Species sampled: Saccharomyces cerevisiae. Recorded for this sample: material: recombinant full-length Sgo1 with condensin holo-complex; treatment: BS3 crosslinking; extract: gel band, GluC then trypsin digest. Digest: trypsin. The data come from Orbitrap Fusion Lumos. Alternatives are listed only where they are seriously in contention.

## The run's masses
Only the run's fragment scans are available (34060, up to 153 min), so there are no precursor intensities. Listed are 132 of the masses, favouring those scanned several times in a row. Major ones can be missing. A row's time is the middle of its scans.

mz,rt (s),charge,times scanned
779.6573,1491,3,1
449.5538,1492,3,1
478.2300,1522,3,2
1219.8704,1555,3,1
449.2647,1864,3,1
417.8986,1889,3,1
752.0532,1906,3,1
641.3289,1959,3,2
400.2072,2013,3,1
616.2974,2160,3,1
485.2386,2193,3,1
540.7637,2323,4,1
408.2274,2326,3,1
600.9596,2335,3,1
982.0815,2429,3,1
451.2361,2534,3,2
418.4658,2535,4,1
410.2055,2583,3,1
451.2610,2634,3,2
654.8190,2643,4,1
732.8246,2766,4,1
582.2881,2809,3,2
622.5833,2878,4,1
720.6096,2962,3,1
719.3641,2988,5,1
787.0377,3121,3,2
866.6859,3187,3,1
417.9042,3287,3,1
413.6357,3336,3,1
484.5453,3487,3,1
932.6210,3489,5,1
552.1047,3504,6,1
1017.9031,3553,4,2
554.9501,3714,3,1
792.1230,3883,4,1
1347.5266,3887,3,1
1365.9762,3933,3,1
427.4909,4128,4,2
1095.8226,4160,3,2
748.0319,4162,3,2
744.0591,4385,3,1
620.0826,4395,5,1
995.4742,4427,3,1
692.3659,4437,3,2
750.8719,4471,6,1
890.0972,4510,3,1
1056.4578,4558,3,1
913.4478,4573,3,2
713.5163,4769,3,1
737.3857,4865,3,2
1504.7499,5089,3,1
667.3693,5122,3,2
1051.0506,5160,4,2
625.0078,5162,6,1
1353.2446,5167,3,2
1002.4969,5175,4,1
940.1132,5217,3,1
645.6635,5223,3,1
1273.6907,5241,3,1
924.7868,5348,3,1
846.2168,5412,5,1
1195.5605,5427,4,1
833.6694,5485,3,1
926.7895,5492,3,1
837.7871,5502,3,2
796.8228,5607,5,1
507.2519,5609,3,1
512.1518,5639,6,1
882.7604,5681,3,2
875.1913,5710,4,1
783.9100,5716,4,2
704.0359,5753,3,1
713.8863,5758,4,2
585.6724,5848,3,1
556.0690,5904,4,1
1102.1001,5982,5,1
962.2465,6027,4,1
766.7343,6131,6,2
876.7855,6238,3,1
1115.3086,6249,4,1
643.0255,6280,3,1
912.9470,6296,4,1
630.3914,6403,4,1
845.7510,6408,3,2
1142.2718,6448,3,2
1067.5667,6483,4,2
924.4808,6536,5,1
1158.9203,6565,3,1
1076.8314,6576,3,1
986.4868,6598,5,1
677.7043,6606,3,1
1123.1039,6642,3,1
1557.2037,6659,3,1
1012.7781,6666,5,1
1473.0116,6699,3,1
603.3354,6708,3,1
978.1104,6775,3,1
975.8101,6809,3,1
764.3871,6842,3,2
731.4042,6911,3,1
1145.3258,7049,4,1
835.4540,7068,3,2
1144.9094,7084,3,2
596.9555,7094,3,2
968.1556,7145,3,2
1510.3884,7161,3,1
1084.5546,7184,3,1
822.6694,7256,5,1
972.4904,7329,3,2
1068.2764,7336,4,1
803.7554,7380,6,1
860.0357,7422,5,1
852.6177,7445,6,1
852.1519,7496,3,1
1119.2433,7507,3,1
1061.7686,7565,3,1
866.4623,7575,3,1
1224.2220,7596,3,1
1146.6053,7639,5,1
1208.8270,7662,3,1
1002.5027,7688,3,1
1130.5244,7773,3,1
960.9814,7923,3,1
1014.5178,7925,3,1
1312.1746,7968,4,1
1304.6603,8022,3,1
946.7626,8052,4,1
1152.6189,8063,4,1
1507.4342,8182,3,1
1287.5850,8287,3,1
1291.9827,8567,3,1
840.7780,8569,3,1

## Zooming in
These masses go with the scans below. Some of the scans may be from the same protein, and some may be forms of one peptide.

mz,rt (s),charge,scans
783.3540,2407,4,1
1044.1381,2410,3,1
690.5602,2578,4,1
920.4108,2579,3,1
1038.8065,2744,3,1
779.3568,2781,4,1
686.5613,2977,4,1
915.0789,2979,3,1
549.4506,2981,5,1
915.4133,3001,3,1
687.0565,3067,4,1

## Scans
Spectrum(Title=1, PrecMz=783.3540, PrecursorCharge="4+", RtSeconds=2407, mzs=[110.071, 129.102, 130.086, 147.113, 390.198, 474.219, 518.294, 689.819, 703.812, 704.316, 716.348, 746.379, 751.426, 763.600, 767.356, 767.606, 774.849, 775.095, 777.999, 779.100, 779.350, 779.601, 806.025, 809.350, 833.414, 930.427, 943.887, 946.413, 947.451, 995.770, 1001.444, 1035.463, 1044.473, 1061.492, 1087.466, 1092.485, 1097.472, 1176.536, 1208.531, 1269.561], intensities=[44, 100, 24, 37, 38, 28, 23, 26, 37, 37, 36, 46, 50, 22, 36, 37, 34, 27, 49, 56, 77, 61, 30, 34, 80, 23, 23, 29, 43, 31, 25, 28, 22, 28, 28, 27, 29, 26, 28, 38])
Ion assignments: [(147.113, "y1 +K"), (390.198, "y3 +NE"), (518.294, "y4 +K"), (746.379, "y6 +NN"), (833.414, "y7 +S"), (947.451, "y8 +N"), (1061.492, "y9 +N"), (1001.444, "y26+++"), (474.219, "b4"), (716.348, "b6 +EI"), (1097.472, "b9 +HED"), (1269.561, "b11 +TA"), (703.812, "b12++ +H"), (1035.463, "b18++"), (1092.485, "b19++ +N"), (129.102, "y1-H2O"), (130.086, "y1-NH3"), (930.427, "y8-NH3"), (1044.473, "y9-NH3"), (767.356, "precursor-CH4SO++++"), (779.100, "precursor-NH3++++"), (110.071, "Imm-H"), (704.316, "b12++ isotope"), (767.606, "precursor-CH4SO++++ isotope"), (779.350, "precursor-NH3++++ isotope"), (779.601, "precursor-NH3++++ 2nd isotope")]
Sequence: KTEDEIHEDTAHLM(ox)TTSNNNSNNKNEK
Chance of being right: 0.99

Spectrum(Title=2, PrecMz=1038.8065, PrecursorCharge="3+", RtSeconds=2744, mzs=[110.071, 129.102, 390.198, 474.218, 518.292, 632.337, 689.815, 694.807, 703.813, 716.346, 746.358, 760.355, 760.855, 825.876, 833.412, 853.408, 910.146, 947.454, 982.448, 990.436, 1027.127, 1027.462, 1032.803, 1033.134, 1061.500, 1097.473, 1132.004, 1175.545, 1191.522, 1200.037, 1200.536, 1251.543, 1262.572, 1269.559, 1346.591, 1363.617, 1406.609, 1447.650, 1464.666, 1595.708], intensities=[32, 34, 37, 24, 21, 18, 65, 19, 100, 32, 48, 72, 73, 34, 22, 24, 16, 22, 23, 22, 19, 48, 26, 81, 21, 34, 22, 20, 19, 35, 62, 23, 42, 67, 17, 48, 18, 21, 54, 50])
Compared with scan 1, this peptide measures about 15.99 Da lighter. The peaks in common include scan 1's b9, b11, b12++, y3, y4, y7, y8 and y9. Moved by the same mass, divided by the ion's charge: that scan's b18++ to 1027.462.
Ion assignments: [(390.198, "y3 +NEK"), (518.292, "y4 +K"), (632.337, "y5 +N"), (833.412, "y7 +SN"), (947.454, "y8 +N"), (1061.500, "y9 +N"), (1175.545, "y10 +N"), (1262.572, "y11 +S"), (1363.617, "y12 +T"), (1464.666, "y13 +T"), (1595.708, "y14 +M"), (1200.037, "y21++"), (474.218, "b4"), (716.346, "b6 +EI"), (853.408, "b7 +H"), (982.448, "b8 +E"), (1097.473, "b9 +D"), (1269.559, "b11 +TA"), (1406.609, "b12 +H"), (703.813, "b12++"), (760.355, "b13++ +L"), (825.876, "b14++ +M"), (1027.462, "b18++"), (129.102, "y1-H2O"), (1346.591, "y12-NH3"), (1447.650, "y13-NH3"), (1191.522, "y21-NH3++"), (1251.543, "b11-H2O"), (694.807, "b12-H2O++"), (1032.803, "precursor-H2O+++"), (1033.134, "precursor-NH3+++"), (110.071, "Imm-H"), (760.855, "b13++ isotope"), (1200.536, "y21++ isotope")]
Sequence: KTEDEIHEDTAHLMTTSNNNSNNKNEK
Chance of being right: 0.99

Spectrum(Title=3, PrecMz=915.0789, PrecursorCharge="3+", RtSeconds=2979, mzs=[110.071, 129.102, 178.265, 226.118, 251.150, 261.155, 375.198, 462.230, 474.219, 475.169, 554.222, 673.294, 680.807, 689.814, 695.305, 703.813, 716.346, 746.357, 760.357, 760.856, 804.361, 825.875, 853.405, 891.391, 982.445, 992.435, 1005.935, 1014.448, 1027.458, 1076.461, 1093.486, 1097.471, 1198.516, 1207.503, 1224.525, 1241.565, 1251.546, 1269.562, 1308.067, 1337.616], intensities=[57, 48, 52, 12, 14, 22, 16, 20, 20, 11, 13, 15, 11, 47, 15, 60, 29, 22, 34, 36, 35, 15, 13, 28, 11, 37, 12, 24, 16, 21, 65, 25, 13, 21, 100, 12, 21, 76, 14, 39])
Against scan 2, this peptide measures about 371.18 Da lighter. Shared peaks include that scan's b7, b8, b9, b11, b12++, b13++, b14++ and b18++. Moved by the same mass: scan 2's y5 to 261.155 (y2 here), y7 to 462.230 (y4 here), y10 to 804.361 (y7 here), y11 to 891.391 (y8 here), y12 to 992.435 (y9 here).
Ion assignments: [(261.155, "y2 +NK"), (375.198, "y3 +N"), (462.230, "y4 +S"), (804.361, "y7 +NNN"), (891.391, "y8 +S"), (992.435, "y9 +T"), (1093.486, "y10 +T"), (1224.525, "y11 +M"), (1337.616, "y12 +L"), (1014.448, "y18++"), (1308.067, "y23++"), (474.219, "b4"), (716.346, "b6 +EI"), (853.405, "b7 +H"), (982.445, "b8 +E"), (1097.471, "b9 +D"), (1198.516, "b10 +T"), (1269.562, "b11 +A"), (703.813, "b12++ +H"), (760.357, "b13++ +L"), (825.875, "b14++ +M"), (1027.458, "b18++"), (129.102, "y1-H2O"), (673.294, "y6-NH3"), (1076.461, "y10-NH3"), (1207.503, "y11-NH3"), (1005.935, "y18-NH3++"), (1251.546, "b11-H2O"), (695.305, "b12-NH3++"), (1241.565, "a11"), (251.150, "internal-IH"), (475.169, "internal-TEDE"), (110.071, "Imm-H"), (760.856, "b13++ isotope")]
Sequence: KTEDEIHEDTAHLMTTSNNNSNNK
Chance of being right: 0.99

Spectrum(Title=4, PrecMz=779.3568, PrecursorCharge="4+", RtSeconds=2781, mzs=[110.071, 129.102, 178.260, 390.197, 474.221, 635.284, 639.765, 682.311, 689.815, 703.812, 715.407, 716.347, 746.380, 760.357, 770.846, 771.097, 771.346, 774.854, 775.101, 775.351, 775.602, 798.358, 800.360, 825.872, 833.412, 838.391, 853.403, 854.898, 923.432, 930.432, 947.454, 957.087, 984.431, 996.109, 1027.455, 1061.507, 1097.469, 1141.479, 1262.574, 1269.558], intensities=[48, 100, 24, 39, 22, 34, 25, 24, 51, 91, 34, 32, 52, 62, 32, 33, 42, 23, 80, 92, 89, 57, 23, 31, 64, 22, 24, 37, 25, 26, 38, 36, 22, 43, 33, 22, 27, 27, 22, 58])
The same neutral mass as scan 2, at another charge. Recurring here: scan 2's b13++, b14++, b18++, y3, y7, y8, y9 and y11.
Ion assignments: [(390.197, "y3 +NEK"), (746.380, "y6 +NNK"), (833.412, "y7 +S"), (947.454, "y8 +N"), (1061.507, "y9 +N"), (1262.574, "y11 +SN"), (682.311, "y12++ +T"), (798.358, "y14++ +MT"), (854.898, "y15++ +L"), (923.432, "y16++ +H"), (800.360, "y21+++"), (996.109, "y26+++"), (474.221, "b4"), (716.347, "b6 +EI"), (853.403, "b7 +H"), (1097.469, "b9 +ED"), (1269.558, "b11 +TA"), (635.284, "b11++"), (703.812, "b12++ +H"), (760.357, "b13++ +L"), (825.872, "b14++ +M"), (1027.455, "b18++"), (129.102, "y1-H2O"), (930.432, "y8-NH3"), (774.854, "precursor-H2O++++"), (775.101, "precursor-NH3++++"), (110.071, "Imm-H"), (775.351, "precursor-NH3++++ isotope"), (775.602, "precursor-NH3++++ 2nd isotope")]
Sequence: KTEDEIHEDTAHLMTTSNNNSNNKNEK
Chance of being right: 0.99

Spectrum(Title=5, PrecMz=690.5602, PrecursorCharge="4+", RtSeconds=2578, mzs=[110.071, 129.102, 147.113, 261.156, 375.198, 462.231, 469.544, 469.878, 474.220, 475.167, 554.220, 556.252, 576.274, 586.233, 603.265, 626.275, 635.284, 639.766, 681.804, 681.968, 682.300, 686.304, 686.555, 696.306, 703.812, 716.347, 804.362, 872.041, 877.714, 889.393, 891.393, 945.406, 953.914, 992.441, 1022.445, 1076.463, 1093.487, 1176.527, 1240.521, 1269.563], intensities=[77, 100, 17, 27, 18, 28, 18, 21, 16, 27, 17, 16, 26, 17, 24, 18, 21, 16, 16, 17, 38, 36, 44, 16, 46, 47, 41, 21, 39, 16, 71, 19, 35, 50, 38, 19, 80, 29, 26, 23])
Compared with scan 3, the neutral mass is about 16.00 Da heavier. Shared peaks include that scan's b12++, y2, y3, y4, y7, y8, y9 and y10. Shifted by that mass, divided by the ion's charge: scan 3's y11 to 1240.521, y18++ to 1022.445.
Ion assignments: [(147.113, "y1 +K"), (261.156, "y2 +N"), (375.198, "y3 +N"), (462.231, "y4 +S"), (576.274, "y5 +N"), (804.362, "y7 +NN"), (891.393, "y8 +S"), (992.441, "y9 +T"), (1093.487, "y10 +T"), (1240.521, "y11 +M(ox)"), (889.393, "y16++"), (953.914, "y17++ +E"), (1022.445, "y18++ +H"), (681.968, "y18+++"), (877.714, "y23+++"), (474.220, "b4"), (603.265, "b5 +E"), (716.347, "b6 +I"), (1269.563, "b11"), (635.284, "b11++"), (703.812, "b12++ +H"), (469.544, "b12+++"), (556.252, "b14+++ +LM(ox)"), (129.102, "y1-H2O"), (1076.463, "y10-NH3"), (1176.527, "y11-CH4SO"), (945.406, "y17-NH3++"), (586.233, "b5-NH3"), (626.275, "b11-H2O++"), (686.304, "precursor-NH3++++"), (475.167, "internal-TEDE"), (110.071, "Imm-H"), (469.878, "b12+++ isotope"), (682.300, "y18+++ isotope"), (686.555, "precursor-NH3++++ isotope")]
Sequence: KTEDEIHEDTAHLM(ox)TTSNNNSNNK
Chance of being right: 0.99

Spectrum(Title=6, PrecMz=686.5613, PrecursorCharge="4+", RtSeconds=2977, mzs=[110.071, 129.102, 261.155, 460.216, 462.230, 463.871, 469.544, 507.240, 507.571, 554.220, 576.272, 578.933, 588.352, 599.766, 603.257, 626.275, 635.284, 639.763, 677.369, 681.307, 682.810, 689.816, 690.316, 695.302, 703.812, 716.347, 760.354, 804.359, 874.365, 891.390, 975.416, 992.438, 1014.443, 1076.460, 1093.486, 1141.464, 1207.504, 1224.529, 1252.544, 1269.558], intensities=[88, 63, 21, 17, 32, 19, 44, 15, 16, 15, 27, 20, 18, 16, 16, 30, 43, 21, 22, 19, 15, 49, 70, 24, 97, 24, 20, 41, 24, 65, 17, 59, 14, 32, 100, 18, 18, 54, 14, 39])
The same neutral mass as scan 3, in a different charge state and at about the same time. Shared peaks include scan 3's y2, y4, y7, y8, y9, y10, y11 and y18++.
Ion assignments: [(261.155, "y2 +NK"), (462.230, "y4 +SN"), (576.272, "y5 +N"), (690.316, "y6 +N"), (804.359, "y7 +N"), (891.390, "y8 +S"), (992.438, "y9 +T"), (1093.486, "y10 +T"), (1224.529, "y11 +M"), (1014.443, "y18++"), (603.257, "b5"), (716.347, "b6 +I"), (599.766, "b10++"), (1269.558, "b11 +A"), (635.284, "b11++"), (703.812, "b12++ +H"), (469.544, "b12+++"), (760.354, "b13++ +L"), (507.240, "b13+++"), (129.102, "y1-H2O"), (874.365, "y8-NH3"), (975.416, "y9-NH3"), (1076.460, "y10-NH3"), (1207.504, "y11-NH3"), (626.275, "b11-H2O++"), (695.302, "b12-NH3++"), (110.071, "Imm-H"), (507.571, "b13+++ isotope")]
Sequence: KTEDEIHEDTAHLMTTSNNNSNNK
Chance of being right: 0.99

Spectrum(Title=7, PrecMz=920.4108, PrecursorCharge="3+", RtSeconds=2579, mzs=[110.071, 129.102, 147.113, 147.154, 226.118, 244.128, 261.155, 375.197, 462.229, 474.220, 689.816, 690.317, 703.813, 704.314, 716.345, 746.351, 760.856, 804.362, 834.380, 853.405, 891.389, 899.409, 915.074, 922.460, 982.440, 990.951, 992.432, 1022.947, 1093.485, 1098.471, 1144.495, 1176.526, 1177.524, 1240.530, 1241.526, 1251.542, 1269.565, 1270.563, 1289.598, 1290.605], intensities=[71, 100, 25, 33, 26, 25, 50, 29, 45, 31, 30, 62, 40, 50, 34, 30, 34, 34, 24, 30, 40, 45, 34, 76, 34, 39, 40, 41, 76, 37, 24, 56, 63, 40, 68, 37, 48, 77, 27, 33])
Same neutral mass as scan 5, at another charge and at about the same time. The peaks in common include scan 5's y2, y3, y4, y7, y8, y9, y10 and y11.
Ion assignments: [(147.113, "y1 +K"), (261.155, "y2 +N"), (375.197, "y3 +N"), (462.229, "y4 +S"), (690.317, "y6 +NN"), (804.362, "y7 +N"), (891.389, "y8 +S"), (992.432, "y9 +T"), (1093.485, "y10 +T"), (1240.530, "y11 +M(ox)"), (474.220, "b4"), (716.345, "b6 +EI"), (853.405, "b7 +H"), (982.440, "b8 +E"), (1269.565, "b11 +DTA"), (703.813, "b12++ +H"), (129.102, "y1-H2O"), (244.128, "y2-NH3"), (1176.526, "y11-CH4SO"), (1289.598, "y12-CH4SO"), (1251.542, "b11-H2O"), (1241.526, "b22-NH3++"), (110.071, "Imm-H"), (704.314, "b12++ isotope"), (1177.524, "y11-CH4SO isotope"), (1290.605, "y12-CH4SO isotope")]
Sequence: KTEDEIHEDTAHLM(ox)TTSNNNSNNK
Chance of being right: 0.99

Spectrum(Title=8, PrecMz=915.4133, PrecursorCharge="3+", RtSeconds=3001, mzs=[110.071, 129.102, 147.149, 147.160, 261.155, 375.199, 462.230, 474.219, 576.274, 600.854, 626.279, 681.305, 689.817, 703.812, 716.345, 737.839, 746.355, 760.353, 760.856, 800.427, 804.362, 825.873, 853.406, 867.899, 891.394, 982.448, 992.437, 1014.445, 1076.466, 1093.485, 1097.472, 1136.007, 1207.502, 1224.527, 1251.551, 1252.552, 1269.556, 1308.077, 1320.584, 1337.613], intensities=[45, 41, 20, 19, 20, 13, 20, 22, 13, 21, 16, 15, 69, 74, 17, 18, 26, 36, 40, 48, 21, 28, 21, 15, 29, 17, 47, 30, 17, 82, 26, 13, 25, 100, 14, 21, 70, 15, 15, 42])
Ion assignments: [(261.155, "y2 +NK"), (375.199, "y3 +N"), (462.230, "y4 +S"), (576.274, "y5 +N"), (804.362, "y7 +NN"), (891.394, "y8 +S"), (992.437, "y9 +T"), (1093.485, "y10 +T"), (1224.527, "y11 +M"), (1337.613, "y12 +L"), (737.839, "y13++ +H"), (1014.445, "y18++"), (1308.077, "y23++"), (474.219, "b4"), (716.345, "b6 +EI"), (853.406, "b7 +H"), (982.448, "b8 +E"), (1097.472, "b9 +D"), (1269.556, "b11 +TA"), (703.812, "b12++ +H"), (760.353, "b13++ +L"), (825.873, "b14++ +M"), (129.102, "y1-H2O"), (1076.466, "y10-NH3"), (1207.502, "y11-NH3"), (1320.584, "y12-NH3"), (1251.551, "b11-H2O"), (626.279, "b11-H2O++"), (110.071, "Imm-H"), (760.856, "b13++ isotope"), (1252.552, "b11-H2O isotope")]
Sequence: KTEDEIHEDTAHLMTTSNNNSNNK picked at isotope +1
Chance of being right: 0.99

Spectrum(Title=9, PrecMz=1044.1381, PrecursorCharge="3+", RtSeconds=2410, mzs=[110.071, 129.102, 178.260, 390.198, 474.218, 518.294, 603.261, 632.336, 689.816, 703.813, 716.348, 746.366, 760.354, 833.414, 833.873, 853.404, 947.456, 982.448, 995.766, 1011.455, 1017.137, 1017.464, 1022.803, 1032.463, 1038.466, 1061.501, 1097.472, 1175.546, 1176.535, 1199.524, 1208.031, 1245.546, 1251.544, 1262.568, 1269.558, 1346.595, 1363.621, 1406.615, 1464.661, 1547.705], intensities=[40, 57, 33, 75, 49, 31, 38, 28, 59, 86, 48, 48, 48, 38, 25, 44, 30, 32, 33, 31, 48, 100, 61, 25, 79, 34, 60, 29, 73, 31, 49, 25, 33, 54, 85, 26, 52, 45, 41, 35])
The same neutral mass as scan 1, at another charge and at about the same time. The peaks in common include that scan's b9, b11, b12++, y3, y4, y7, y8 and y9.
Ion assignments: [(390.198, "y3 +NEK"), (518.294, "y4 +K"), (632.336, "y5 +N"), (833.414, "y7 +SN"), (947.456, "y8 +N"), (1061.501, "y9 +N"), (1175.546, "y10 +N"), (1262.568, "y11 +S"), (1363.621, "y12 +T"), (1464.661, "y13 +T"), (1017.464, "y18++"), (1208.031, "y21++ +HED"), (474.218, "b4"), (603.261, "b5 +E"), (716.348, "b6 +I"), (853.404, "b7 +H"), (982.448, "b8 +E"), (1097.472, "b9 +D"), (1269.558, "b11 +TA"), (1406.615, "b12 +H"), (703.813, "b12++"), (760.354, "b13++ +L"), (833.873, "b14++ +M(ox)"), (129.102, "y1-H2O"), (1245.546, "y11-NH3"), (1346.595, "y12-NH3"), (1547.705, "y14-CH4SO"), (1199.524, "y21-NH3++"), (1251.544, "b11-H2O"), (1022.803, "precursor-CH4SO+++"), (1038.466, "precursor-NH3+++"), (110.071, "Imm-H")]
Sequence: KTEDEIHEDTAHLM(ox)TTSNNNSNNKNEK
Chance of being right: 0.99

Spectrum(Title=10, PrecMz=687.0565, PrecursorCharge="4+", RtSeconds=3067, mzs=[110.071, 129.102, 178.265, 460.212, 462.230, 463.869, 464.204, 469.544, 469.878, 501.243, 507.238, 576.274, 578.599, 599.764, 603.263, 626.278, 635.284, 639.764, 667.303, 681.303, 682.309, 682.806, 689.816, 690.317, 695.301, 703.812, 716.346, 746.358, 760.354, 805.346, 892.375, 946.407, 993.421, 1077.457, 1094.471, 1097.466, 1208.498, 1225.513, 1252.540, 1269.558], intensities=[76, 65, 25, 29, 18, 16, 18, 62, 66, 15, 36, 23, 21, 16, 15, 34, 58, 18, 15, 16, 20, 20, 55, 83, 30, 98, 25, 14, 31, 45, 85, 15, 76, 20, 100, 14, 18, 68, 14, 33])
Ion assignments: [(462.230, "y4"), (576.274, "y5 +N"), (690.317, "y6 +N"), (805.346, "y7 +N(deam)"), (892.375, "y8 +S"), (993.421, "y9 +T"), (1094.471, "y10 +T"), (1225.513, "y11 +M"), (946.407, "y17++"), (603.263, "b5"), (716.346, "b6 +I"), (1097.466, "b9 +HED"), (599.764, "b10++ +T"), (1269.558, "b11 +A"), (635.284, "b11++"), (703.812, "b12++ +H"), (469.544, "b12+++"), (760.354, "b13++ +L"), (507.238, "b13+++"), (129.102, "y1-H2O"), (1252.540, "b11-NH3"), (626.278, "b11-H2O++"), (695.301, "b12-NH3++"), (682.309, "precursor-H2O++++"), (110.071, "Imm-H"), (469.878, "b12+++ isotope")]
Sequence: KTEDEIHEDTAHLMTTSN(deam)NNSNNK picked at isotope +1
Chance of being right: 0.85

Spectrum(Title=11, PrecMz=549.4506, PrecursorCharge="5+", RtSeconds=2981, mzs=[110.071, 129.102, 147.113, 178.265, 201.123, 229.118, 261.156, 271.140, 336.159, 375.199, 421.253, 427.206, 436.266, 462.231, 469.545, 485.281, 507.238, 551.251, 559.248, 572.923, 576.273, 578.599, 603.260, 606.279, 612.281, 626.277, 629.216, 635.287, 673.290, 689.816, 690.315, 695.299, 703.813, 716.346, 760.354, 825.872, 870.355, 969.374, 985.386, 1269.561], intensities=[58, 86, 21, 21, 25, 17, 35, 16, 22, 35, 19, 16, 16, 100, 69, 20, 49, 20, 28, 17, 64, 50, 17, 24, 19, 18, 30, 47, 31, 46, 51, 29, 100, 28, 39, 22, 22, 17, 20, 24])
The same neutral mass as scan 6, in a different charge state and at about the same time. Shared peaks include scan 6's b12++, b12+++, b13++, b13+++, y2, y4, y5 and y6.
Ion assignments: [(147.113, "y1 +K"), (261.156, "y2 +N"), (375.199, "y3 +N"), (462.231, "y4 +S"), (576.273, "y5 +N"), (690.315, "y6 +N"), (603.260, "b5"), (716.346, "b6 +I"), (427.206, "b7++ +H"), (1269.561, "b11"), (635.287, "b11++"), (703.813, "b12++ +H"), (469.545, "b12+++"), (760.354, "b13++ +L"), (507.238, "b13+++"), (825.872, "b14++ +M"), (129.102, "y1-H2O"), (559.248, "y5-NH3"), (673.290, "y6-NH3"), (626.277, "b11-H2O++"), (695.299, "b12-NH3++"), (110.071, "Imm-H")]
Sequence: KTEDEIHEDTAHLMTTSNNNSNNK
Chance of being right: 0.99

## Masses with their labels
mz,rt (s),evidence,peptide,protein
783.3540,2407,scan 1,KTEDEIHEDTAHLM(ox)TTSNNNSNNKNEK,SGO1
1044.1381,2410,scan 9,KTEDEIHEDTAHLM(ox)TTSNNNSNNKNEK,SGO1
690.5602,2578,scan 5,KTEDEIHEDTAHLM(ox)TTSNNNSNNK,SGO1
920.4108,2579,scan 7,KTEDEIHEDTAHLM(ox)TTSNNNSNNK,SGO1
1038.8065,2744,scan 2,KTEDEIHEDTAHLMTTSNNNSNNKNEK,SGO1
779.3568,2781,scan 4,KTEDEIHEDTAHLMTTSNNNSNNKNEK,SGO1
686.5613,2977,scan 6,KTEDEIHEDTAHLMTTSNNNSNNK,SGO1
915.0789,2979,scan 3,KTEDEIHEDTAHLMTTSNNNSNNK,SGO1
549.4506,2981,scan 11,KTEDEIHEDTAHLMTTSNNNSNNK,SGO1
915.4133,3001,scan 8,KTEDEIHEDTAHLMTTSNNNSNNK picked at isotope +1,SGO1
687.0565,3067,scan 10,KTEDEIHEDTAHLMTTSN(deam)NNSNNK picked at isotope +1,SGO1

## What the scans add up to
- Scans 1, 2, 3, 4, 5, 6, 7, 8, 9, 10 and 11: 2 peptides of Shugoshin (SGO1, Q08490). These scans cover residues 449-475 of its 590 residues.